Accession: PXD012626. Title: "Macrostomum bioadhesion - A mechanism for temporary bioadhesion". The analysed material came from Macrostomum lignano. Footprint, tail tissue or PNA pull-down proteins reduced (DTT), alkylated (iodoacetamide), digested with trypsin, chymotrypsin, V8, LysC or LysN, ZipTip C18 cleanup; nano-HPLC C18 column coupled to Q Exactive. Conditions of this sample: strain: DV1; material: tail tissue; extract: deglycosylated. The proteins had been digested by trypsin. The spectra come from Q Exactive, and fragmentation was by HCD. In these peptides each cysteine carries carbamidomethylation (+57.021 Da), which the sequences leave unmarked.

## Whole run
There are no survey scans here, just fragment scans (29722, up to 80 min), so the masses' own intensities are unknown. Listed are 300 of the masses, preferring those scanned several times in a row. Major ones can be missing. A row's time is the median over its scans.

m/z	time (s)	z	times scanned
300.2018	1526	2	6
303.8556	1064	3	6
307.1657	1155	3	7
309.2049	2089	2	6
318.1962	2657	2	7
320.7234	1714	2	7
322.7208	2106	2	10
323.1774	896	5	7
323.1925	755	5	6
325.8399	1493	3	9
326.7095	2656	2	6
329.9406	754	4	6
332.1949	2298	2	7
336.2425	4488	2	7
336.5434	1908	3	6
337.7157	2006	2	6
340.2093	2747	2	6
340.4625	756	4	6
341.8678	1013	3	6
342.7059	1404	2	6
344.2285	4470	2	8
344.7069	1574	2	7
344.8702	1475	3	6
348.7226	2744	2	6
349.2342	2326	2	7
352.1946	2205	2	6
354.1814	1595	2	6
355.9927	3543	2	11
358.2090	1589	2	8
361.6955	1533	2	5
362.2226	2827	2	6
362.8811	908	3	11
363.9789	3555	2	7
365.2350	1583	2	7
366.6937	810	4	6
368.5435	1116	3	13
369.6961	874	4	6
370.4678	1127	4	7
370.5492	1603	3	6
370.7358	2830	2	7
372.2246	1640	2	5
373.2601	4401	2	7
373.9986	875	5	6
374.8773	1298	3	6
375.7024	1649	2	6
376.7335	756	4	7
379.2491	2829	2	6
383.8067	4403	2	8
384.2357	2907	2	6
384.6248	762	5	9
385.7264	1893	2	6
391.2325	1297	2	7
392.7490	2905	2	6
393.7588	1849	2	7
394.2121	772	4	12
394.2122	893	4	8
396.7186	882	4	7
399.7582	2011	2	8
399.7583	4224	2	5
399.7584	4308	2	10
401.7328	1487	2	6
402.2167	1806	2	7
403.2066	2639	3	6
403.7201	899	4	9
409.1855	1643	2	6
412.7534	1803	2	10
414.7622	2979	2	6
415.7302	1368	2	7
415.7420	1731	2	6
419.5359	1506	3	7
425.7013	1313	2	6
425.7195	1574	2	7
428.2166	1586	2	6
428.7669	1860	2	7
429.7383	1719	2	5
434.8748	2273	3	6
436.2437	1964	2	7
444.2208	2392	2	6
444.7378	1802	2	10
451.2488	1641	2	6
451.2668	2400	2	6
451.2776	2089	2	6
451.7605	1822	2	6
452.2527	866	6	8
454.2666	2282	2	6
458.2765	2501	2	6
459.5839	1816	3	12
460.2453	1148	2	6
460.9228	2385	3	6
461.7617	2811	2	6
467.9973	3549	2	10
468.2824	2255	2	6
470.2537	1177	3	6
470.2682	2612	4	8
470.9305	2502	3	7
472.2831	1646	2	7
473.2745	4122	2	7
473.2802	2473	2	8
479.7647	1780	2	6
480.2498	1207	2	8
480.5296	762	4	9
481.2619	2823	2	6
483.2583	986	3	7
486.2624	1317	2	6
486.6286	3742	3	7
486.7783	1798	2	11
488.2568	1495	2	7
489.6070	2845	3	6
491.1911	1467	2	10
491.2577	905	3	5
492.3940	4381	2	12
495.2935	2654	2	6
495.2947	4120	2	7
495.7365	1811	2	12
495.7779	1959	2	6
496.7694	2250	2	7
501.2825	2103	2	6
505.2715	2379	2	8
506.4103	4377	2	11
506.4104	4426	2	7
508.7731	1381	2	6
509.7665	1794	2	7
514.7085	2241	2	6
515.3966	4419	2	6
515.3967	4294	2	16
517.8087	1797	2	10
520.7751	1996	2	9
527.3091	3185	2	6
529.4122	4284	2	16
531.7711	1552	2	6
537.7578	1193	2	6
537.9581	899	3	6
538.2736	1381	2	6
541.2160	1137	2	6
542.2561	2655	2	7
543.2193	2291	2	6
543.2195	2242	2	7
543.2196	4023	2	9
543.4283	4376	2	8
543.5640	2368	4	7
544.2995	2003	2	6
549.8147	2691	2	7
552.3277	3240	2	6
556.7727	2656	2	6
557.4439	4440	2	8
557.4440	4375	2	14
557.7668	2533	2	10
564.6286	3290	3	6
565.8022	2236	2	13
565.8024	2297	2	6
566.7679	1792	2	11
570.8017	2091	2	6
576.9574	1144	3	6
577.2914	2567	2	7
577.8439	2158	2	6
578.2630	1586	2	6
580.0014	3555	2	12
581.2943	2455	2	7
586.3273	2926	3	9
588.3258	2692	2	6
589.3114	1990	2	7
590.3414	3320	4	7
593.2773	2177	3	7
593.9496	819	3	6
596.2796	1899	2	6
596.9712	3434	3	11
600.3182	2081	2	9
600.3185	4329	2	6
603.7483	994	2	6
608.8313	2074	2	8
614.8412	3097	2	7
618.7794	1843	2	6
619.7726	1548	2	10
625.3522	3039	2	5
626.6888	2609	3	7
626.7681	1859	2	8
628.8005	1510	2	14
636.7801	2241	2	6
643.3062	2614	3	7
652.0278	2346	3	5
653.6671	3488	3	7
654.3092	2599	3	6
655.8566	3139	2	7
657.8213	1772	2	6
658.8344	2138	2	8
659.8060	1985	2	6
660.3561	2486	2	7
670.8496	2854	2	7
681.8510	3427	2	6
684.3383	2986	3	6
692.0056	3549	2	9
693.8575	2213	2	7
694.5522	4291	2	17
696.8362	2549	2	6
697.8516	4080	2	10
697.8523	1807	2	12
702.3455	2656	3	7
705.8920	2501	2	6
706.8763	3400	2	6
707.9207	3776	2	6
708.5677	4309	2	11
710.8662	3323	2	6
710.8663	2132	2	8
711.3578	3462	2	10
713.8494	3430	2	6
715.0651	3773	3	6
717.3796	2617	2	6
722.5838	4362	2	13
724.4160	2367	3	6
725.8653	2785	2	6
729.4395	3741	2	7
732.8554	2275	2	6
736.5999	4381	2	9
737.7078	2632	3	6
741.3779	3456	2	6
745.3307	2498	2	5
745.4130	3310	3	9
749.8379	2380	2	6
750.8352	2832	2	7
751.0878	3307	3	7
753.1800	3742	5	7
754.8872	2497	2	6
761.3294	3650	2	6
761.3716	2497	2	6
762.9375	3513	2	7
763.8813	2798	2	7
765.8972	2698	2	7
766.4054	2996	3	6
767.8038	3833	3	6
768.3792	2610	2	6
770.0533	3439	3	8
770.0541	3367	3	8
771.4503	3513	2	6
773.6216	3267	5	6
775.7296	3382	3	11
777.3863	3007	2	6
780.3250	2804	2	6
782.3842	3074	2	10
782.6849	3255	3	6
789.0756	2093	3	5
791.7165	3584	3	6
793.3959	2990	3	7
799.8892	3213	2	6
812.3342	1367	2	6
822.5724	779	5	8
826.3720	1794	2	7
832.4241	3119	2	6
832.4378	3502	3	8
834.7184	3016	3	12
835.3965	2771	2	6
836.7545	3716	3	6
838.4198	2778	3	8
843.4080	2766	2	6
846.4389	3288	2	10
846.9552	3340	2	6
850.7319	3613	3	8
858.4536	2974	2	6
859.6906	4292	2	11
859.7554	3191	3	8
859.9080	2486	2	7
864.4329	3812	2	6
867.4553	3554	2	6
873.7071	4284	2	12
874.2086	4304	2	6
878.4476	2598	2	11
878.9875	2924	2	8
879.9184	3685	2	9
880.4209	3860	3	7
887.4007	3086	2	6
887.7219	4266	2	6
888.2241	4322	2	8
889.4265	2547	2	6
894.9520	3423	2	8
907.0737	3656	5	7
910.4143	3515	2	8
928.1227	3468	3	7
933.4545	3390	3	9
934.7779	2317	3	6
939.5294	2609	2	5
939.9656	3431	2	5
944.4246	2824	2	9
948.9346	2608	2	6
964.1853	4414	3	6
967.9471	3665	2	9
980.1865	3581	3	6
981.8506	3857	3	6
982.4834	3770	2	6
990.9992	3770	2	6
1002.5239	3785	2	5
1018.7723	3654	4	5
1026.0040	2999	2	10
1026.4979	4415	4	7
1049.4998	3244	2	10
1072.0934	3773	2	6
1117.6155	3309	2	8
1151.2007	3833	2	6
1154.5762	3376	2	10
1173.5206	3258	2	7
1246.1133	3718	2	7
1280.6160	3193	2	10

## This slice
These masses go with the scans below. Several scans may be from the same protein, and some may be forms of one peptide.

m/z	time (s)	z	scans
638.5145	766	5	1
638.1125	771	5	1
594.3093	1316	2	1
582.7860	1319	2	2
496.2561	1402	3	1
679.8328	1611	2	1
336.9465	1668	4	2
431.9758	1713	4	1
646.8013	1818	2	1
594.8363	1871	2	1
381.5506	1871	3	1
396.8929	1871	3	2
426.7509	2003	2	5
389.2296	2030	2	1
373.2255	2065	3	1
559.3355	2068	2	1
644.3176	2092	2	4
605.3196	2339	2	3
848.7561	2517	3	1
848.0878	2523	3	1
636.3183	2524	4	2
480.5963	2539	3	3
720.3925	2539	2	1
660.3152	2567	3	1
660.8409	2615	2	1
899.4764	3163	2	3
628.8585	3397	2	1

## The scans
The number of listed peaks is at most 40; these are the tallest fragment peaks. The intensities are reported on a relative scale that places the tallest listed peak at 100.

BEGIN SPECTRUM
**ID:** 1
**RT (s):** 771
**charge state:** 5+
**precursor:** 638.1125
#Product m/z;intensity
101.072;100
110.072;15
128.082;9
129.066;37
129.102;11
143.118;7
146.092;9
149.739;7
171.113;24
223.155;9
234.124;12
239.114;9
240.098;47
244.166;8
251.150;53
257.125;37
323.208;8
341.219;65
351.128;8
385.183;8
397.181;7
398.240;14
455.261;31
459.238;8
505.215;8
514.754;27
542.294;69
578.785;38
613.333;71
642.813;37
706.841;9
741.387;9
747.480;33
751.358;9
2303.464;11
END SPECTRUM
Sequences that fit:
* LHQQHQQQQQQQQQQHQQQQASGGPPK [90%]
Source protein: UBA domain-containing protein (BOX15_Mlig001990g5, A0A267FU29)
Fragment annotation:
- y2, 244.17
- y3, 341.22
- y3++, 171.11
- y4, 398.24
- y5, 455.26
- y6, 542.29
- y7, 613.33
- y8, 741.39
- b2, 251.15
- b8++, 514.75
- b9++, 578.79
- b10++, 642.81
- b11++, 706.84
- y1-H2O, 129.10
- y3-H2O, 323.21
- y14-NH3++, 751.36
- a2, 223.16
- internal-QQ, 257.13
- internal-QQQ, 385.18
- immonium Q, 101.07
- immonium H, 110.07

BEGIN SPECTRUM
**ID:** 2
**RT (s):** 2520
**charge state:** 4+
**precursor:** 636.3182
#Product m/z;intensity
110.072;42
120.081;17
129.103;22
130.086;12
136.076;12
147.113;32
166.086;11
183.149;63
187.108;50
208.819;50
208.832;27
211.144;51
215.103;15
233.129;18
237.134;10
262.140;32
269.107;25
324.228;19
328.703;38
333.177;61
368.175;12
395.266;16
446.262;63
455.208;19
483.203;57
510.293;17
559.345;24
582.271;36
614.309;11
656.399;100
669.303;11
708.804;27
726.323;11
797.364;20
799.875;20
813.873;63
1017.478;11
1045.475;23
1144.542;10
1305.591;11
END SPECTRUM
Sequences that fit:
* DVMHVSGATDCSRPLPYPIIADK [99%]
Source protein: Uncharacterized protein (BOX15_Mlig004483g1, A0A267ELJ2)
Fragment annotation:
- y1, 147.11
- y2, 262.14
- y3, 333.18
- y4, 446.26
- y5, 559.35
- y6, 656.40
- y6++, 328.70
- b2, 215.10
- b4, 483.20
- b5, 582.27
- b6, 669.30
- b7, 726.32
- b8, 797.36
- b13++, 708.80
- b15++, 813.87
- y1-H2O, 129.10
- y1-NH3, 130.09
- a2, 187.11
- a4, 455.21
- internal-PL-CO, 183.15
- internal-PL, 211.14
- internal-HV, 237.13
- internal-MH, 269.11
- internal-PII, 324.23
- internal-VMH, 368.18
- internal-PIIA, 395.27
- internal-PIIAD, 510.29
- immonium H, 110.07
- immonium Y, 136.08

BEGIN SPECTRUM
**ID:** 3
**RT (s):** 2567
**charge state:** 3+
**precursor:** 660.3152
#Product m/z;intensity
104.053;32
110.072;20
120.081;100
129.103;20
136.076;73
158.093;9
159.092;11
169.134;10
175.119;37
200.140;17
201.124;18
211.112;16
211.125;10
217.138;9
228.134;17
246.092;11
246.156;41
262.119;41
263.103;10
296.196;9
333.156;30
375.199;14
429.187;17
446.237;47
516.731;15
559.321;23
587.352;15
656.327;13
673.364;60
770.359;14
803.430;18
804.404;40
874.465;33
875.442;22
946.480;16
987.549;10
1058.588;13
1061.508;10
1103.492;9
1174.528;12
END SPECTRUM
Sequences that fit:
* YQHLNNFDAAMNLAEAR isolated at M+1 [99%]
Source protein: 1,4-alpha-glucan branching enzyme (BOX15_Mlig017248g1, A0A267G1H5)
Fragment annotation:
- y1, 175.12
- y2, 246.16
- y3, 375.20
- y4, 446.24
- y5, 559.32
- y6, 673.36
- y7, 804.40
- y8, 875.44
- y9, 946.48
- y10, 1061.51
- b3, 429.19
- b6, 770.36
- b8++, 516.73
- b9, 1103.49
- b10, 1174.53
- y1-NH3, 158.09
- internal-LN-CO, 200.14
- internal-LN, 228.13
- internal-MN, 246.09
- internal-NF, 262.12
- internal-FD, 263.10
- immonium M, 104.05
- immonium H, 110.07
- immonium F, 120.08
- immonium Y, 136.08

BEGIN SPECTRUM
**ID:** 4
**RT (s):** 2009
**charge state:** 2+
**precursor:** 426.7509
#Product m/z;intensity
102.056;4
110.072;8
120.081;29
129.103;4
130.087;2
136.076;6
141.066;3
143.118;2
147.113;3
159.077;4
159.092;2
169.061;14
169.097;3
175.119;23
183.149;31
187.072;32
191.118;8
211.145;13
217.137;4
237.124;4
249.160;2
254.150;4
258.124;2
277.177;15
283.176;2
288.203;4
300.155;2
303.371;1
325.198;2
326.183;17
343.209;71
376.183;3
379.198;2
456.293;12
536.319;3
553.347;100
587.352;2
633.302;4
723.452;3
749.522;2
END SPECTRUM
Sequences that fit:
* EGLPLPAR [99%]
Source protein: Uncharacterized protein (BOX15_Mlig004483g1, A0A267ELJ2)
Fragment annotation:
- y1, 175.12
- y3, 343.21
- y4, 456.29
- y5, 553.35
- y5++, 277.18
- y7, 723.45
- b2, 187.07
- b3, 300.16
- y3-H2O, 325.20
- y3-NH3, 326.18
- y5-NH3, 536.32
- b2-H2O, 169.06
- b4-H2O, 379.20
- a1, 102.06
- a2, 159.08
- internal-PA, 169.10
- internal-LP-CO, 183.15
- internal-LP, 211.15

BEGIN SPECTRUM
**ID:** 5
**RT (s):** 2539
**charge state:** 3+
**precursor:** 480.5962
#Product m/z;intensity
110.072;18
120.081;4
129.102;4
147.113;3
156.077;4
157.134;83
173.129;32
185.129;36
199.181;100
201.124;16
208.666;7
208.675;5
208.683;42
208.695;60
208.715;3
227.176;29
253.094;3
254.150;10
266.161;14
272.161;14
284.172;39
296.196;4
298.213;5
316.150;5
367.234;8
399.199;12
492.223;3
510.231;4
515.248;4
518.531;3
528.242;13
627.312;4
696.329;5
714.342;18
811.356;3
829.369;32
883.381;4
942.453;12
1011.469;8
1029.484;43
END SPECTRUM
Sequences that fit:
* LIAISLDSVEDHK [99%]
Source protein: Uncharacterized protein (BOX15_Mlig004483g1, A0A267ELJ2)
Fragment annotation:
- y1, 147.11
- y2, 284.17
- y3, 399.20
- y4, 528.24
- y5, 627.31
- y6, 714.34
- y7, 829.37
- y8, 942.45
- y9, 1029.48
- y9++, 515.25
- b2, 227.18
- b3, 298.21
- y1-H2O, 129.10
- y2-H2O, 266.16
- y4-H2O, 510.23
- y6-H2O, 696.33
- y7-H2O, 811.36
- y9-H2O, 1011.47
- a2, 199.18
- internal-IA-CO, 157.13
- internal-IS-CO, 173.13
- internal-IA, 185.13
- internal-IS, 201.12
- internal-DH, 253.09
- internal-AIS-H2O, 254.15
- internal-AIS, 272.16
- internal-SLD, 316.15
- immonium H, 110.07

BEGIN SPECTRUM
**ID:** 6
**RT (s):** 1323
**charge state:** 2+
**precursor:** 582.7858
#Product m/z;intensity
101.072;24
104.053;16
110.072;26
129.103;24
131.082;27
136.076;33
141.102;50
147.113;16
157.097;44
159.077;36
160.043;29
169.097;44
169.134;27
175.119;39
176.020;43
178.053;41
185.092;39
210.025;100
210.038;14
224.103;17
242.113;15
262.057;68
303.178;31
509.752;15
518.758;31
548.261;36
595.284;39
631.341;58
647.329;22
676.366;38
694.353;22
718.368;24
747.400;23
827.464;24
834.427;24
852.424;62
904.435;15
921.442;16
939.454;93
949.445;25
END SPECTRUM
Sequences that fit:
* GAPSGTVYEQR [99%]
Source protein: 1,4-alpha-glucan branching enzyme (BOX15_Mlig017248g1, A0A267G1H5)
Fragment annotation:
- y1, 175.12
- y2, 303.18
- y4, 595.28
- y5, 694.35
- y7, 852.42
- y8, 939.45
- y9++, 518.76
- y8-H2O, 921.44
- y9-H2O++, 509.75
- a2, 101.07
- internal-PSG-H2O, 224.10
- internal-PSG, 242.11
- immonium Y, 136.08

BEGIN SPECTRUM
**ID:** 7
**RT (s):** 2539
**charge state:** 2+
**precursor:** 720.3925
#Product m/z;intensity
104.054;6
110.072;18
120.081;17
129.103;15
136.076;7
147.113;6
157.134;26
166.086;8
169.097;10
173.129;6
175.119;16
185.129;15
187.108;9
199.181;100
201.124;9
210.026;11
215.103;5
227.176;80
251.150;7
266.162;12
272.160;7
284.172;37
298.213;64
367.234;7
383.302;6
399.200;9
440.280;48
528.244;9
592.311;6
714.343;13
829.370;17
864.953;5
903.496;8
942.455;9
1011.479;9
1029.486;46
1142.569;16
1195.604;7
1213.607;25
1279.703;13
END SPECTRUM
Same neutral mass as scan 5, in a different charge state and at about the same time. The peaks in common include scan 5's y1, y2, y3, y4, y6, y7, y8 and y9.
Sequences that fit:
* LIAISLDSVEDHK [99%]
Source protein: Uncharacterized protein (BOX15_Mlig004483g1, A0A267ELJ2)
Fragment annotation:
- y1, 147.11
- y2, 284.17
- y3, 399.20
- y4, 528.24
- y6, 714.34
- y7, 829.37
- y8, 942.46
- y9, 1029.49
- y10, 1142.57
- y11, 1213.61
- b2, 227.18
- b3, 298.21
- y1-H2O, 129.10
- y2-H2O, 266.16
- y9-H2O, 1011.48
- y11-H2O, 1195.60
- a2, 199.18
- internal-IA-CO, 157.13
- internal-SV-H2O, 169.10
- internal-IS-CO, 173.13
- internal-IA, 185.13
- internal-SV, 187.11
- internal-IS, 201.12
- internal-AIS, 272.16
- immonium H, 110.07

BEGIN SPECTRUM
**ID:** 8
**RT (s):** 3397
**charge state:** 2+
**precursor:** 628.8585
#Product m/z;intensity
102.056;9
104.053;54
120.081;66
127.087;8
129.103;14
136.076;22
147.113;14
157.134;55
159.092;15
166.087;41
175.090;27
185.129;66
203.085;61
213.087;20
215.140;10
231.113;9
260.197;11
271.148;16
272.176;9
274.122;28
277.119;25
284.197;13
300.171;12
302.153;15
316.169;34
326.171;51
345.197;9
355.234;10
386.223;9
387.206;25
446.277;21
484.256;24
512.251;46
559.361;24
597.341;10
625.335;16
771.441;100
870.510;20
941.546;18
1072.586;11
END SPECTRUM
Sequences that fit:
* LAMAVPDLWIK [99%]
Source protein: 1,4-alpha-glucan branching enzyme (BOX15_Mlig017248g1, A0A267G1H5)
Fragment annotation:
- y1, 147.11
- y2, 260.20
- y3, 446.28
- y4, 559.36
- y6, 771.44
- y6++, 386.22
- y7, 870.51
- y8, 941.55
- y9, 1072.59
- b2, 185.13
- b3, 316.17
- b4, 387.21
- y1-H2O, 129.10
- a2, 157.13
- internal-AM-CO, 175.09
- internal-AM, 203.09
- internal-PD, 213.09
- internal-LW-CO, 272.18
- internal-AMA, 274.12
- internal-LW, 300.17
- internal-MAV, 302.15
- internal-PDL, 326.17
- internal-PDLW, 512.25
- internal-PDLWI, 625.34
- immonium M, 104.05
- immonium W, 159.09

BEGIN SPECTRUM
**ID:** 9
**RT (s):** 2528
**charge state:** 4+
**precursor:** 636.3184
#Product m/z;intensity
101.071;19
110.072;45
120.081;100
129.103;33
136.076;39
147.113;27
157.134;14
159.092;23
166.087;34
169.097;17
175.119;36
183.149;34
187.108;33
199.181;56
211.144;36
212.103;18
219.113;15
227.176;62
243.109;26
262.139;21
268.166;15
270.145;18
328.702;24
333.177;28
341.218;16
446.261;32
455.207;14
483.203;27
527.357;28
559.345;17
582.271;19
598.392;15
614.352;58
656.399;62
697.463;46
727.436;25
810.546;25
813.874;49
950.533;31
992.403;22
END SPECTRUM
Same precursor as scan 2 and at about the same time. Shared peaks include scan 2's b15++, y1, y2, y3, y4, y5, y6 and y6++.
Sequences that fit:
* DVMHVSGATDCSRPLPYPIIADK [90%]
Source protein: Uncharacterized protein (BOX15_Mlig004483g1, A0A267ELJ2)
Fragment annotation:
- y1, 147.11
- y2, 262.14
- y3, 333.18
- y4, 446.26
- y5, 559.35
- y6, 656.40
- y6++, 328.70
- b4, 483.20
- b5, 582.27
- b15++, 813.87
- y1-H2O, 129.10
- a2, 187.11
- a4, 455.21
- immonium H, 110.07
- immonium Y, 136.08

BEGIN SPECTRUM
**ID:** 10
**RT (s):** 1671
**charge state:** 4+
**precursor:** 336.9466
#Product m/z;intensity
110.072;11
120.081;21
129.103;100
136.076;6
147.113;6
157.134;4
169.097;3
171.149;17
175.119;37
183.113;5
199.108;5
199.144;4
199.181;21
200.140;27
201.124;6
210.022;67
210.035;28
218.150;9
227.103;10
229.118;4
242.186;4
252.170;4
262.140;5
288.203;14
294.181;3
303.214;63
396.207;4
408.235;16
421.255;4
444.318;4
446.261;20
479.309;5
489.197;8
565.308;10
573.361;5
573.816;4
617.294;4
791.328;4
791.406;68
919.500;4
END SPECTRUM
Sequences that fit:
* VVNLKPEFDKR [99%]
Source protein: Uncharacterized protein (BOX15_Mlig004483g1, A0A267ELJ2)
Fragment annotation:
- y1, 175.12
- y2, 303.21
- y4, 565.31
- y6, 791.41
- y6++, 396.21
- y7, 919.50
- y9++, 573.82
- b2, 199.14
- a2, 171.15
- internal-PEFD, 489.20
- internal-PEFDK, 617.29
- immonium F, 120.08

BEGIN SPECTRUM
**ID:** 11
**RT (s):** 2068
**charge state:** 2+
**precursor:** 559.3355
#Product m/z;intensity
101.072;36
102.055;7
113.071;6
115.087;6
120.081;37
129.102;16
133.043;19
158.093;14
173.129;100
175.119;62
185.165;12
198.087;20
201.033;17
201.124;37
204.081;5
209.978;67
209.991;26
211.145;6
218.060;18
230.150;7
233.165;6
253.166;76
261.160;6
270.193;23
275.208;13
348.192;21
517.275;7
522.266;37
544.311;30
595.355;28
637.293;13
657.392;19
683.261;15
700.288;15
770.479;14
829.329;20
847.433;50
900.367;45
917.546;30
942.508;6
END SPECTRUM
Sequences that fit:
* TVFLIGPDKK [99%]
Source protein: Uncharacterized protein (BOX15_Mlig004483g1, A0A267ELJ2)
Fragment annotation:
- y2, 275.21
- y5, 544.31
- y6, 657.39
- y7, 770.48
- y8, 917.55
- b2, 201.12
- b3, 348.19
- y1-H2O, 129.10
- a2, 173.13
- immonium F, 120.08

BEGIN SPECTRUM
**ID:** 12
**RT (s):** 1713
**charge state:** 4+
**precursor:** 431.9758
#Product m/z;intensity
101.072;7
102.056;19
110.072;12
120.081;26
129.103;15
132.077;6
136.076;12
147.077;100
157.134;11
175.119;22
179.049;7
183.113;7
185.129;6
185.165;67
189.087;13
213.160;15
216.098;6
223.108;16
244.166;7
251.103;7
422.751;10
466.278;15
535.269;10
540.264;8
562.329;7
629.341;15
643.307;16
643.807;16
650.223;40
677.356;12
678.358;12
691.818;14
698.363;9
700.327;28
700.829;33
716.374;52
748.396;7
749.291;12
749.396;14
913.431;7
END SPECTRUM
Sequences that fit:
* IVLNTDRPEFGGHNR [99%]
Source protein: 1,4-alpha-glucan branching enzyme (BOX15_Mlig017248g1, A0A267G1H5)
Fragment annotation:
- y1, 175.12
- y5, 540.26
- y8, 913.43
- y9++, 535.27
- y11++, 643.31
- y12++, 700.33
- b2, 213.16
- y12-NH3++, 691.82
- a2, 185.17
- immonium E, 102.06
- immonium H, 110.07
- immonium F, 120.08
- y11++ M+1, 643.81
- y12++ M+1, 700.83

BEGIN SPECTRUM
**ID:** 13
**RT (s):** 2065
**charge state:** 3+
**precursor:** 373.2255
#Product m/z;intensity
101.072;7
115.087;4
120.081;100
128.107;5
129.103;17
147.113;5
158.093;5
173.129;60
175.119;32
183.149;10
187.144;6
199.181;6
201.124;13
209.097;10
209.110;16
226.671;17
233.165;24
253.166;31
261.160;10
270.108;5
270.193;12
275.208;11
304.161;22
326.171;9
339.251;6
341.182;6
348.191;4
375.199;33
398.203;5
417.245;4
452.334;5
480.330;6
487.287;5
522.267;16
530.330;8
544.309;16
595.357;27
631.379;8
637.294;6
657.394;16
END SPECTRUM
The same neutral mass as scan 11, at another charge and at about the same time. The peaks in common include that scan's b2, b3, y2, y5 and y6.
Sequences that fit:
* TVFLIGPDKK [99%]
Source protein: Uncharacterized protein (BOX15_Mlig004483g1, A0A267ELJ2)
Fragment annotation:
- y1, 147.11
- y2, 275.21
- y4, 487.29
- y5, 544.31
- y6, 657.39
- b2, 201.12
- b3, 348.19
- b6, 631.38
- y1-H2O, 129.10
- a2, 173.13
- internal-GPD, 270.11
- internal-PDK, 341.18
- internal-GPDK, 398.20
- immonium F, 120.08
Further peaks fit a co-eluting peptide: LRPIDFAER (3+), giving y1 175.12, b2 270.19, y2 304.16, y3 375.20, b4 480.33, y4 522.27, b5 595.36, y5 637.29

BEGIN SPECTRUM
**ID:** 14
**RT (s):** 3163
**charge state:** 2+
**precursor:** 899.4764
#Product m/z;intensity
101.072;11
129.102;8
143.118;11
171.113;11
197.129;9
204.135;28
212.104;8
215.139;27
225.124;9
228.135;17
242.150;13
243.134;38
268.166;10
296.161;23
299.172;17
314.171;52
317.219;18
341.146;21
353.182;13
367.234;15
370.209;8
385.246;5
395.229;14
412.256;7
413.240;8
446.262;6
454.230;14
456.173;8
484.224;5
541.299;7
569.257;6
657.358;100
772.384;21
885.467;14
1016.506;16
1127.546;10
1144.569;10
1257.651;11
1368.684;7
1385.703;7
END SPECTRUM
Sequences that fit:
* ELAVQLQMLDPNEIGK [99%]
Source protein: Uncharacterized protein (BOX15_Mlig004483g1, A0A267ELJ2)
Fragment annotation:
- y2, 204.14
- y3, 317.22
- y4, 446.26
- y6, 657.36
- y7, 772.38
- y8, 885.47
- y9, 1016.51
- y10, 1144.57
- y11, 1257.65
- y12, 1385.70
- b2, 243.13
- b3, 314.17
- b4, 413.24
- b5, 541.30
- y1-H2O, 129.10
- y10-NH3, 1127.55
- y12-NH3, 1368.68
- b2-H2O, 225.12
- b3-H2O, 296.16
- b4-H2O, 395.23
- a2, 215.14
- a4, 385.25
- internal-AV-CO, 143.12
- internal-AV, 171.11
- internal-PN, 212.10
- internal-VQ, 228.14
- internal-QL, 242.15
- internal-AVQ, 299.17
- internal-PNE, 341.15
- internal-QLQ, 370.21
- internal-LAVQ, 412.26
- internal-PNEI, 454.23
- internal-DPNE, 456.17
- immonium Q, 101.07

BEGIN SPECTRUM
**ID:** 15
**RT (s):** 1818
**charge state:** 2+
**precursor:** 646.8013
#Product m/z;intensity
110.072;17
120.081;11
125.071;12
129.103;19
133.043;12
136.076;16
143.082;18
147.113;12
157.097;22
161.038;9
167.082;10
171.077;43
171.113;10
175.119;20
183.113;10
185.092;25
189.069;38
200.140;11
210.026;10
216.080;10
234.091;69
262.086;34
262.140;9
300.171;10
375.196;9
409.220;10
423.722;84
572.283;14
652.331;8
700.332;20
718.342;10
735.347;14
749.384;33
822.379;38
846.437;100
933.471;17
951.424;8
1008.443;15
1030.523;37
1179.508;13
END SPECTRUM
Sequences that fit:
* LGNGESYYYAR [99%]
Source protein: 1,4-alpha-glucan branching enzyme (BOX15_Mlig017248g1, A0A267G1H5)
Fragment annotation:
- y1, 175.12
- y3, 409.22
- y4, 572.28
- y5, 735.35
- y6, 822.38
- y7, 951.42
- y8, 1008.44
- y10, 1179.51
- b2, 171.11
- immonium Y, 136.08

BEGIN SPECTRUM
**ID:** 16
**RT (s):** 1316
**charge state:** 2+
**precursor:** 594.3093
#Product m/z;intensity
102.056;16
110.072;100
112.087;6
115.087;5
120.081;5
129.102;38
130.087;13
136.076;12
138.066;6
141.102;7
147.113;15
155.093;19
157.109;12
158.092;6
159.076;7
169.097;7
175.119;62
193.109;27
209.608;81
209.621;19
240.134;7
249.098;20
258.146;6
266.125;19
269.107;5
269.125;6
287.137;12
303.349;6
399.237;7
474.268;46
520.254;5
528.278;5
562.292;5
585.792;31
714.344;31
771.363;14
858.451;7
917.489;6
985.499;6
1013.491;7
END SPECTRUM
Sequences that fit:
* RIEEADGIER [90%]
Source protein: 1,4-alpha-glucan branching enzyme (BOX15_Mlig017248g1, A0A267G1H5)
Fragment annotation:
- y1, 175.12
- y4, 474.27
- b3, 399.24
- b4, 528.28
- b6, 714.34
- b7, 771.36
- b9, 1013.49
- y1-H2O, 157.11
- y1-NH3, 158.09
- y2-NH3, 287.14
- a9, 985.50
- prec-NH3++, 585.79
- immonium E, 102.06
- immonium R-NH3, 112.09

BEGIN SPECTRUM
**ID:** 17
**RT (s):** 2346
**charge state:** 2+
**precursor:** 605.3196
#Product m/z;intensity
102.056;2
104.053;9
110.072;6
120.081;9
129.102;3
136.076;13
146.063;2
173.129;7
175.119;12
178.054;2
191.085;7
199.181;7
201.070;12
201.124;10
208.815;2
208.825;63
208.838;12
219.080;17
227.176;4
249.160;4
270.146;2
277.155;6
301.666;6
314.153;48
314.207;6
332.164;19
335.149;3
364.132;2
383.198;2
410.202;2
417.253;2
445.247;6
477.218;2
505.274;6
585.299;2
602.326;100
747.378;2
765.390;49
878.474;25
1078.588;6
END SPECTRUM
Sequences that fit:
* MSILYPATTGR [99%]
Source protein: Uncharacterized protein (BOX15_Mlig004483g1, A0A267ELJ2)
Fragment annotation:
- y1, 175.12
- y5, 505.27
- y6, 602.33
- y6++, 301.67
- y7, 765.39
- y7++, 383.20
- y8, 878.47
- y10, 1078.59
- b2, 219.08
- b3, 332.16
- b4, 445.25
- y6-NH3, 585.30
- y7-H2O, 747.38
- b2-H2O, 201.07
- b3-H2O, 314.15
- a2, 191.09
- a4, 417.25
- internal-SI-CO, 173.13
- internal-IL-CO, 199.18
- internal-SI, 201.12
- internal-IL, 227.18
- internal-LY-CO, 249.16
- internal-PAT, 270.15
- internal-LY, 277.16
- internal-SIL, 314.21
- immonium M, 104.05
- immonium Y, 136.08

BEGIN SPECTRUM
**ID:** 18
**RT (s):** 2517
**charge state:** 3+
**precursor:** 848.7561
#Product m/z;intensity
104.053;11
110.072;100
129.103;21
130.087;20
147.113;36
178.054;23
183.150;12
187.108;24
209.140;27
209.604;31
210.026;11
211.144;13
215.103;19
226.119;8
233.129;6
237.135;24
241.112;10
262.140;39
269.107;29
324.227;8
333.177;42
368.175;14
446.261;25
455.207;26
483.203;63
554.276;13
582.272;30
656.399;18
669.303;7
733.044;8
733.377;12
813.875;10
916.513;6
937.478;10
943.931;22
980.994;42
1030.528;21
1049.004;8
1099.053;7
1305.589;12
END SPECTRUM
Sequences that fit:
* DVMHVSGATDCSRPLPYPIIADK isolated at M+2 [99%]
Source protein: Uncharacterized protein (BOX15_Mlig004483g1, A0A267ELJ2)
Fragment annotation:
- y1, 147.11
- y2, 262.14
- y3, 333.18
- y4, 446.26
- y6, 656.40
- y8, 916.51
- y17++, 937.48
- y18++, 980.99
- y19++, 1030.53
- y20++, 1099.05
- y20+++, 733.04
- b2, 215.10
- b4, 483.20
- b5, 582.27
- b6, 669.30
- b15++, 813.88
- b17++, 943.93
- b19++, 1049.00
- y1-H2O, 129.10
- y1-NH3, 130.09
- a2, 187.11
- a4, 455.21
- a5, 554.28
- internal-PL-CO, 183.15
- internal-HV-CO, 209.14
- internal-PL, 211.14
- internal-HV, 237.14
- internal-MH-CO, 241.11
- internal-MH, 269.11
- internal-PII, 324.23
- internal-VMH, 368.18
- immonium M, 104.05
- immonium H, 110.07
- y20+++ M+1, 733.38

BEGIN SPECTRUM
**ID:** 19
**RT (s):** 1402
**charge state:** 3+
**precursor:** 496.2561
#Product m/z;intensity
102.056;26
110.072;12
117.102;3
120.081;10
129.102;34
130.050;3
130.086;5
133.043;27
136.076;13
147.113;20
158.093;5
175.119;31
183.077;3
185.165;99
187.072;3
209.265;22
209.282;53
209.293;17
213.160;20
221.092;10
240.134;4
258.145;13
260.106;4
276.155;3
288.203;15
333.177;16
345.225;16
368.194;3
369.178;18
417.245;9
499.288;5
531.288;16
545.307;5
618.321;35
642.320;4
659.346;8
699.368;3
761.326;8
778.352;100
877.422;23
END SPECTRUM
Sequences that fit:
* KEQLEAENQELR [99%]
Source protein: c-Myc-binding protein (BOX15_Mlig003992g1, A0A267DXN0)
Fragment annotation:
- y1, 175.12
- y2, 288.20
- y3, 417.25
- y4, 545.31
- y5, 659.35
- b2, 258.15
- b4, 499.29
- b6, 699.37
- y1-NH3, 158.09
- y5-NH3, 642.32
- b2-H2O, 240.13
- b3-H2O, 368.19
- b3-NH3, 369.18
- immonium E, 102.06

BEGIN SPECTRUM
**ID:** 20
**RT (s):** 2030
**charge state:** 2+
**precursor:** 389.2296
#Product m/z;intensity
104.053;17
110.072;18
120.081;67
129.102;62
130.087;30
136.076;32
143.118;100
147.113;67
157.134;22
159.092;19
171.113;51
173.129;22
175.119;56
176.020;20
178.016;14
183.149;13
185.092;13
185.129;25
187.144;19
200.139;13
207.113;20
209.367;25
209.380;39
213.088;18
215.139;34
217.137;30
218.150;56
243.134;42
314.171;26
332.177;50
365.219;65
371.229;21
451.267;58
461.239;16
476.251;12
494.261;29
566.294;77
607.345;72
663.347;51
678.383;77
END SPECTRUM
Sequences that fit:
* VALEFAK [99%]
Source protein: Transmembrane protein 188 (A0A1I8H485)
Fragment annotation:
- y1, 147.11
- y2, 218.15
- y3, 365.22
- y4, 494.26
- y5, 607.35
- y6, 678.38
- b2, 171.11
- y1-H2O, 129.10
- y1-NH3, 130.09
- y2-H2O, 200.14
- y4-H2O, 476.25
- a2, 143.12
- internal-AL-CO, 157.13
- internal-AL, 185.13
- internal-LE-CO, 215.14
- internal-LE, 243.13
- internal-ALE, 314.17
- internal-ALEF, 461.24
- immonium F, 120.08

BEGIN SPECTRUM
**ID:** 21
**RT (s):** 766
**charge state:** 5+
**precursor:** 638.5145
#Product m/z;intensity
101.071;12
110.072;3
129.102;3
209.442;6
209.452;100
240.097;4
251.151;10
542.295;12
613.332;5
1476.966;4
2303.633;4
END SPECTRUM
Sequences that fit:
* LHQQHQQQQQQQQQQHQQQQASGGPPK isolated at M+2 [60%]
* none of these [40%]
Source protein: UBA domain-containing protein (BOX15_Mlig001990g5, A0A267FU29), if the peptide is right
Fragment annotation:
- y6, 542.30
- y7, 613.33
- b2, 251.15
- y1-H2O, 129.10
- immonium Q, 101.07
- immonium H, 110.07

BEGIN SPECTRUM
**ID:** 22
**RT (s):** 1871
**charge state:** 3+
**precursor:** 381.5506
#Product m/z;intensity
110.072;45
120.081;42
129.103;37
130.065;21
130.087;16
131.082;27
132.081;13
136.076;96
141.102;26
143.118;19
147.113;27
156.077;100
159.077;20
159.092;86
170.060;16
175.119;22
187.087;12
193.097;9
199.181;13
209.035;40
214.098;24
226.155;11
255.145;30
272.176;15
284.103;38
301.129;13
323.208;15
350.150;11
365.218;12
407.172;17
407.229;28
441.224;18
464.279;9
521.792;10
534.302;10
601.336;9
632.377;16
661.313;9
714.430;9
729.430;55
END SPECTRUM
Sequences that fit:
* LWNPPKPYK [80%]
* none of these [20%]
Source protein: 1,4-alpha-glucan branching enzyme (BOX15_Mlig017248g1, A0A267G1H5), if the peptide is right
Fragment annotation:
- y1, 147.11
- y3, 407.23
- y5, 632.38
- y6, 729.43
- y6++, 365.22
- y1-H2O, 129.10
- y1-NH3, 130.09
- a2, 272.18
- internal-PPK, 323.21
- immonium Y, 136.08
- immonium W, 159.09

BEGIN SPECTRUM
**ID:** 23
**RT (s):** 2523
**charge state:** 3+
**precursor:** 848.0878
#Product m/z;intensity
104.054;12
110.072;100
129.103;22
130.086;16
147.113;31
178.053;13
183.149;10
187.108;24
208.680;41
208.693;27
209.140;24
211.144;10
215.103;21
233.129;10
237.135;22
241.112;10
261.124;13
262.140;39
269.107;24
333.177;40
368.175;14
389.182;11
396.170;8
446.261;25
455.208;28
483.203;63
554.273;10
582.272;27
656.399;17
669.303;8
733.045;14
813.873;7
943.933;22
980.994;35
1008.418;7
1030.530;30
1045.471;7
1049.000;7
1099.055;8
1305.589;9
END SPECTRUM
Same neutral mass as scan 2, in a different charge state and at about the same time. Recurring here: scan 2's b5, b6, b15++, y1, y2, y3, y4 and y6.
Sequences that fit:
* DVMHVSGATDCSRPLPYPIIADK [99%]
Source protein: Uncharacterized protein (BOX15_Mlig004483g1, A0A267ELJ2)
Fragment annotation:
- y1, 147.11
- y2, 262.14
- y3, 333.18
- y4, 446.26
- y6, 656.40
- y18++, 980.99
- y19++, 1030.53
- y20++, 1099.06
- y20+++, 733.05
- b2, 215.10
- b4, 483.20
- b5, 582.27
- b6, 669.30
- b15++, 813.87
- b17++, 943.93
- b19++, 1049.00
- y1-H2O, 129.10
- y1-NH3, 130.09
- a2, 187.11
- a4, 455.21
- a5, 554.27
- internal-PL-CO, 183.15
- internal-HV-CO, 209.14
- internal-PL, 211.14
- internal-PY-CO, 233.13
- internal-HV, 237.14
- internal-MH-CO, 241.11
- internal-PY, 261.12
- internal-MH, 269.11
- internal-VMH, 368.18
- immonium M, 104.05
- immonium H, 110.07

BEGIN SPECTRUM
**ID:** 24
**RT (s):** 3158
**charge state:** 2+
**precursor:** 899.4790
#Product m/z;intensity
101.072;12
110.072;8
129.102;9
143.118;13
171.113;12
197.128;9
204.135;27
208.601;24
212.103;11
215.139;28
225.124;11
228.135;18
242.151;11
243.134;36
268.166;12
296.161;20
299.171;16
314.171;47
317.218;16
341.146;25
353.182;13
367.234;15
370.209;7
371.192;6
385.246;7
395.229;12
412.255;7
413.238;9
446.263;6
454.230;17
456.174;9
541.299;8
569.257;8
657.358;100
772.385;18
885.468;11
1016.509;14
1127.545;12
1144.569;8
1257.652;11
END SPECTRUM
Same precursor as scan 14 and at about the same time. The peaks in common include that scan's y3, y4, y6, y7, y8, y9, y10 and y11.
Sequences that fit:
* ELAVQLQMLDPNEIGK [99%]
Source protein: Uncharacterized protein (BOX15_Mlig004483g1, A0A267ELJ2)
Fragment annotation:
- y2, 204.14
- y3, 317.22
- y4, 446.26
- y6, 657.36
- y7, 772.39
- y8, 885.47
- y9, 1016.51
- y10, 1144.57
- y11, 1257.65
- b2, 243.13
- b3, 314.17
- b4, 413.24
- b5, 541.30
- y1-H2O, 129.10
- y10-NH3, 1127.55
- b2-H2O, 225.12
- b3-H2O, 296.16
- b4-H2O, 395.23
- a2, 215.14
- a4, 385.25
- internal-AV-CO, 143.12
- internal-AV, 171.11
- internal-PN, 212.10
- internal-VQ, 228.14
- internal-QL, 242.15
- internal-AVQ, 299.17
- internal-PNE, 341.15
- internal-QLQ, 370.21
- internal-LAVQ, 412.26
- internal-PNEI, 454.23
- internal-DPNE, 456.17
- immonium Q, 101.07

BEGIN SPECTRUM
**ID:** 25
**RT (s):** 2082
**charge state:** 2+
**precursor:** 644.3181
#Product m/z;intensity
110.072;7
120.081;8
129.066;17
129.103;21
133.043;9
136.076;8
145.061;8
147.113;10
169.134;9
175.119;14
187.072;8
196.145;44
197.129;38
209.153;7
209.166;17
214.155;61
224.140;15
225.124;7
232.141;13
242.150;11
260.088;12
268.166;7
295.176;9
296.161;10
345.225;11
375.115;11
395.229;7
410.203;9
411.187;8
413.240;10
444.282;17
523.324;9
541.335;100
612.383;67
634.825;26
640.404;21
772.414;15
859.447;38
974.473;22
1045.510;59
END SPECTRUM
Sequences that fit:
* SGDDCIVPPSIK [99%]
Source protein: Uncharacterized protein (BOX15_Mlig004483g1, A0A267ELJ2)
Fragment annotation:
- y1, 147.11
- y4, 444.28
- y5, 541.34
- y6, 640.40
- b2, 145.06
- b3, 260.09
- b4, 375.12
- y1-H2O, 129.10
- y5-H2O, 523.32
- internal-PPSI, 395.23
- immonium C(cam), 133.04

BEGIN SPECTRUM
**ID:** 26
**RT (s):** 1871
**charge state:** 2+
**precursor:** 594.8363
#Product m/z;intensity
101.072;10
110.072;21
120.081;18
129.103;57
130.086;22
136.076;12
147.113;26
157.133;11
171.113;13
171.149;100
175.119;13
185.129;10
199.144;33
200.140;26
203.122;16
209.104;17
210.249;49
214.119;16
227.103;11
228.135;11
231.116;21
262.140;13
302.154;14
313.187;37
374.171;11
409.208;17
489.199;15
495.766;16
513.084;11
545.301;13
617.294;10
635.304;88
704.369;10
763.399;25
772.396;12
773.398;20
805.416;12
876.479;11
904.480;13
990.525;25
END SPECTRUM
Against scan 10, this peptide measures about 156.10 Da lighter. Shared peaks include that scan's b2. Moved by the same mass, divided by the ion's charge: that scan's y2 to 147.11 (y1 here), y4 to 409.21 (y3 here), y6 to 635.30 (y5 here), y7 to 763.40 (y6 here), y9++ to 495.77 (y8++ here).
Sequences that fit:
* VVNLKPEFDK [99%]
Source protein: Uncharacterized protein (BOX15_Mlig004483g1, A0A267ELJ2)
Fragment annotation:
- y1, 147.11
- y2, 262.14
- y3, 409.21
- y5, 635.30
- y6, 763.40
- y7, 876.48
- y8, 990.53
- y8++, 495.77
- y9++, 545.30
- b2, 199.14
- b3, 313.19
- y1-H2O, 129.10
- y1-NH3, 130.09
- y5-H2O, 617.29
- a2, 171.15
- internal-NL-CO, 200.14
- internal-VN, 214.12
- internal-PE, 227.10
- internal-NL, 228.14
- internal-PEF, 374.17
- internal-PEFD, 489.20
- immonium F, 120.08

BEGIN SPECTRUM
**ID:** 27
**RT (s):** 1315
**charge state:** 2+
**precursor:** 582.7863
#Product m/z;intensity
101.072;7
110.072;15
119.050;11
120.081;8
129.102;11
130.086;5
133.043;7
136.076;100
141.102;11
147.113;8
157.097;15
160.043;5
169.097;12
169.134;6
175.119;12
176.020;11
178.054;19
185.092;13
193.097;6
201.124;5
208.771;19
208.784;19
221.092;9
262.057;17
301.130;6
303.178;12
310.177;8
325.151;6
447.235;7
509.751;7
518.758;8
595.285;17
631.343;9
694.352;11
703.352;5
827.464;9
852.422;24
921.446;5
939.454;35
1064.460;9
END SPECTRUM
The same precursor as scan 6 and at about the same time. Shared peaks include that scan's y1, y2, y4, y5, y7, y8 and y9++.
Sequences that fit:
* GAPSGTVYEQR [99%]
Source protein: 1,4-alpha-glucan branching enzyme (BOX15_Mlig017248g1, A0A267G1H5)
Fragment annotation:
- y1, 175.12
- y2, 303.18
- y4, 595.29
- y5, 694.35
- y7, 852.42
- y8, 939.45
- y9++, 518.76
- y8-H2O, 921.45
- y9-H2O++, 509.75
- a2, 101.07
- internal-AP-CO, 141.10
- internal-PS-CO, 157.10
- internal-AP, 169.10
- internal-PS, 185.09
- internal-TV, 201.12
- immonium Y, 136.08

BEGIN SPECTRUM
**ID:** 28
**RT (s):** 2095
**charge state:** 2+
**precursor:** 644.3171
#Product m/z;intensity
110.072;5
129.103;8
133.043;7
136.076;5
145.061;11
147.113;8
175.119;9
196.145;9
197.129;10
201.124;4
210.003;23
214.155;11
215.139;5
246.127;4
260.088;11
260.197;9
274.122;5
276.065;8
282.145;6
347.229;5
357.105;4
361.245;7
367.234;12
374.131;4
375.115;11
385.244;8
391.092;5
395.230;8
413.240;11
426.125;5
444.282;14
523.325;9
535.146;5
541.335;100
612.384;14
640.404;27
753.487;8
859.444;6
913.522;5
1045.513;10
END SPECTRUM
The same precursor as scan 25 and at about the same time. Shared peaks include that scan's b2, b3, b4, y1, y4, y5 and y6.
Sequences that fit:
* SGDDCIVPPSIK [99%]
Source protein: Uncharacterized protein (BOX15_Mlig004483g1, A0A267ELJ2)
Fragment annotation:
- y1, 147.11
- y2, 260.20
- y3, 347.23
- y4, 444.28
- y5, 541.34
- y6, 640.40
- y7, 753.49
- y8, 913.52
- b2, 145.06
- b3, 260.09
- b4, 375.12
- b5, 535.15
- y1-H2O, 129.10
- y5-H2O, 523.33
- b4-H2O, 357.11
- internal-VP, 197.13
- internal-SI, 201.12
- internal-CI-CO, 246.13
- internal-CI, 274.12
- internal-DC, 276.07
- internal-PPS, 282.15
- internal-DDC, 391.09
- internal-PPSI, 395.23
- immonium C(cam), 133.04

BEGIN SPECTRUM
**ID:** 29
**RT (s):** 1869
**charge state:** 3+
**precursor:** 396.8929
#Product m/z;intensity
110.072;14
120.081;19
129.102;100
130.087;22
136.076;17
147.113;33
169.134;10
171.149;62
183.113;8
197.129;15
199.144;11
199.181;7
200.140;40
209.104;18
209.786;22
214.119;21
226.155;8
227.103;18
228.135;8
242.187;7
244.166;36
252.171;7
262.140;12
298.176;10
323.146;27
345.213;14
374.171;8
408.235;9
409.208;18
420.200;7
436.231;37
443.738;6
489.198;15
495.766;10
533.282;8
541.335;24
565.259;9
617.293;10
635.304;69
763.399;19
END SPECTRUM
The same neutral mass as scan 26, at another charge and at about the same time. The peaks in common include scan 26's b2, y1, y2, y3, y5, y6 and y8++.
Sequences that fit:
* VVNLKPEFDK [99%]
Source protein: Uncharacterized protein (BOX15_Mlig004483g1, A0A267ELJ2)
Fragment annotation:
- y1, 147.11
- y2, 262.14
- y3, 409.21
- y5, 635.30
- y6, 763.40
- y8++, 495.77
- b2, 199.14
- y1-H2O, 129.10
- y1-NH3, 130.09
- y5-H2O, 617.29
- a2, 171.15
- internal-PEF, 374.17
- internal-PEFD, 489.20
- immonium F, 120.08

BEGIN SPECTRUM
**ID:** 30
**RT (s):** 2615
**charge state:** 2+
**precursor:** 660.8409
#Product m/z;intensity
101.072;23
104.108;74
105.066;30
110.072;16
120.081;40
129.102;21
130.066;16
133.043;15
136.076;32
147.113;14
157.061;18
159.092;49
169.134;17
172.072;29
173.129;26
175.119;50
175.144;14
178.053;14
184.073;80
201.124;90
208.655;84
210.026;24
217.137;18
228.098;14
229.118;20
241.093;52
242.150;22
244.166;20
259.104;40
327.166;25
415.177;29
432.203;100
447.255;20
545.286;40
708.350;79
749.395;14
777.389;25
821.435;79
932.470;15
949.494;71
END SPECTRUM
Sequences that fit:
* GNSLQLYLPCR [99%]
Source protein: 1,4-alpha-glucan branching enzyme (BOX15_Mlig017248g1, A0A267G1H5)
Fragment annotation:
- y1, 175.12
- y3, 432.20
- y4, 545.29
- y5, 708.35
- y6, 821.44
- y7, 949.49
- b2, 172.07
- b3, 259.10
- y3-NH3, 415.18
- y7-NH3, 932.47
- b3-H2O, 241.09
- internal-SL-CO, 173.13
- internal-SL, 201.12
- internal-LQ, 242.15
- immonium Q, 101.07
- immonium C(cam), 133.04
- immonium Y, 136.08

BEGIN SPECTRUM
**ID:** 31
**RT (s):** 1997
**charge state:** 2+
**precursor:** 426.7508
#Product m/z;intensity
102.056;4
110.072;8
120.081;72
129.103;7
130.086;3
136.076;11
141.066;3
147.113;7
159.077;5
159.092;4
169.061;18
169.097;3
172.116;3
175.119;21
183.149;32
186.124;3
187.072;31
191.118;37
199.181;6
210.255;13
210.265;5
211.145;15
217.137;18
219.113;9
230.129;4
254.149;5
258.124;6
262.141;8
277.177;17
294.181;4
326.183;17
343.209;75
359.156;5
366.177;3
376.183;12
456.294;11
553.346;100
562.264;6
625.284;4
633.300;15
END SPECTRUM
The same precursor as scan 4 and at about the same time. Recurring here: scan 4's b2, y1, y3, y4, y5 and y5++.
Sequences that fit:
* EGLPLPAR [99%]
Source protein: Uncharacterized protein (BOX15_Mlig004483g1, A0A267ELJ2)
Fragment annotation:
- y1, 175.12
- y3, 343.21
- y4, 456.29
- y5, 553.35
- y5++, 277.18
- b2, 187.07
- y3-NH3, 326.18
- b2-H2O, 169.06
- a1, 102.06
- a2, 159.08
- internal-PA, 169.10
- internal-LP-CO, 183.15
- internal-LP, 211.15

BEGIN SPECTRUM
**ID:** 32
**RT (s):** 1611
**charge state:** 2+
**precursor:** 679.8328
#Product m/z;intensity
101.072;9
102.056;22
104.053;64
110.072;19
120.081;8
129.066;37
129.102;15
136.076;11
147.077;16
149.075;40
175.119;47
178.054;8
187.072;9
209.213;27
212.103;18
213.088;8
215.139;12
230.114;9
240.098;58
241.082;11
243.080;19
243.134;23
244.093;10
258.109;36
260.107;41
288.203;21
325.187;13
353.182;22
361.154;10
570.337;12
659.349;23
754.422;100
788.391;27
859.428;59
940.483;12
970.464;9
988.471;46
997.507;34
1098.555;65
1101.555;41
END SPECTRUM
Compared with scan 19, this peptide measures about 128.10 Da lighter. The peaks in common include that scan's y1, y2 and y5.
Sequences that fit:
* EQLEAENQELR [99%]
Source protein: c-Myc-binding protein (BOX15_Mlig003992g1, A0A267DXN0)
Fragment annotation:
- y1, 175.12
- y2, 288.20
- y5, 659.35
- y6, 788.39
- y7, 859.43
- y8, 988.47
- y9, 1101.56
- b2, 258.11
- y8-H2O, 970.46
- b2-H2O, 240.10
- b2-NH3, 241.08
- b3-H2O, 353.18
- a1, 102.06
- a2, 230.11
- internal-LE-CO, 215.14
- internal-LE, 243.13
- internal-EN, 244.09
- immonium Q, 101.07

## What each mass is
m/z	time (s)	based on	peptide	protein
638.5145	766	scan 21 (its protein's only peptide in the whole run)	LHQQHQQQQQQQQQQHQQQQASGGPPK isolated at M+2 (uncertain)	UBA domain-containing protein (A0A267FU29), if the peptide is right (rests on one peptide)
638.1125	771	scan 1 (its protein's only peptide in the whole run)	LHQQHQQQQQQQQQQHQQQQASGGPPK	UBA domain-containing protein (A0A267FU29) (rests on one peptide)
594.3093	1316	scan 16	RIEEADGIER	1,4-alpha-glucan branching enzyme (A0A267G1H5)
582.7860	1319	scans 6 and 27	GAPSGTVYEQR	1,4-alpha-glucan branching enzyme (A0A267G1H5)
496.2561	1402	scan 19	KEQLEAENQELR	c-Myc-binding protein (A0A267DXN0)
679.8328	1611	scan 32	EQLEAENQELR	c-Myc-binding protein (A0A267DXN0)
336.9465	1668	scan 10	VVNLKPEFDKR	Uncharacterized protein (A0A267ELJ2)
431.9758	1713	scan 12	IVLNTDRPEFGGHNR	1,4-alpha-glucan branching enzyme (A0A267G1H5)
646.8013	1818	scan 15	LGNGESYYYAR	1,4-alpha-glucan branching enzyme (A0A267G1H5)
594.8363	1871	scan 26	VVNLKPEFDK	Uncharacterized protein (A0A267ELJ2)
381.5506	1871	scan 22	LWNPPKPYK (uncertain)	1,4-alpha-glucan branching enzyme (A0A267G1H5), if the peptide is right
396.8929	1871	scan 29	VVNLKPEFDK	Uncharacterized protein (A0A267ELJ2)
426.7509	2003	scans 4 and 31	EGLPLPAR	Uncharacterized protein (A0A267ELJ2)
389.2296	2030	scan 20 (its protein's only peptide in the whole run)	VALEFAK	Transmembrane protein 188 (A0A1I8H485) (rests on one peptide)
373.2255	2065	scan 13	TVFLIGPDKK	Uncharacterized protein (A0A267ELJ2)
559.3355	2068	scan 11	TVFLIGPDKK	Uncharacterized protein (A0A267ELJ2)
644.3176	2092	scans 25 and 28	SGDDCIVPPSIK	Uncharacterized protein (A0A267ELJ2)
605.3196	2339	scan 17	MSILYPATTGR	Uncharacterized protein (A0A267ELJ2)
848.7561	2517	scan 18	DVMHVSGATDCSRPLPYPIIADK isolated at M+2	Uncharacterized protein (A0A267ELJ2)
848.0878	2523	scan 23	DVMHVSGATDCSRPLPYPIIADK	Uncharacterized protein (A0A267ELJ2)
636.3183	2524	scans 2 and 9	DVMHVSGATDCSRPLPYPIIADK	Uncharacterized protein (A0A267ELJ2)
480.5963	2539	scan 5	LIAISLDSVEDHK	Uncharacterized protein (A0A267ELJ2)
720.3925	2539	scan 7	LIAISLDSVEDHK	Uncharacterized protein (A0A267ELJ2)
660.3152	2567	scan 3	YQHLNNFDAAMNLAEAR isolated at M+1	1,4-alpha-glucan branching enzyme (A0A267G1H5)
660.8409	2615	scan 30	GNSLQLYLPCR	1,4-alpha-glucan branching enzyme (A0A267G1H5)
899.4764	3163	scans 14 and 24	ELAVQLQMLDPNEIGK	Uncharacterized protein (A0A267ELJ2)
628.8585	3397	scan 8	LAMAVPDLWIK	1,4-alpha-glucan branching enzyme (A0A267G1H5)

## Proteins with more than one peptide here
- Scans 2, 4, 5, 7, 9, 10, 11, 13, 14, 17, 18, 23, 24, 25, 26, 28, 29 and 31: 9 peptides of Uncharacterized protein (BOX15_Mlig004483g1, A0A267ELJ2). These scans cover residues 51-61, 65-77, 82-104, 107-140, 143-153 and 181-192 of its 218 residues.
- Scans 3, 6, 8, 12, 15, 16, 27 and 30: 7 peptides of 1,4-alpha-glucan branching enzyme (BOX15_Mlig017248g1, A0A267G1H5). These scans cover residues 44-53, 155-165, 424-434, 543-553, 566-582, 637-651 and 669-679 of its 692 residues. Scan 22 may belong here too.
- Scans 19 and 32: 2 peptides of c-Myc-binding protein (BOX15_Mlig003992g1, A0A267DXN0). These scans cover residues 76-87 of its 103 residues.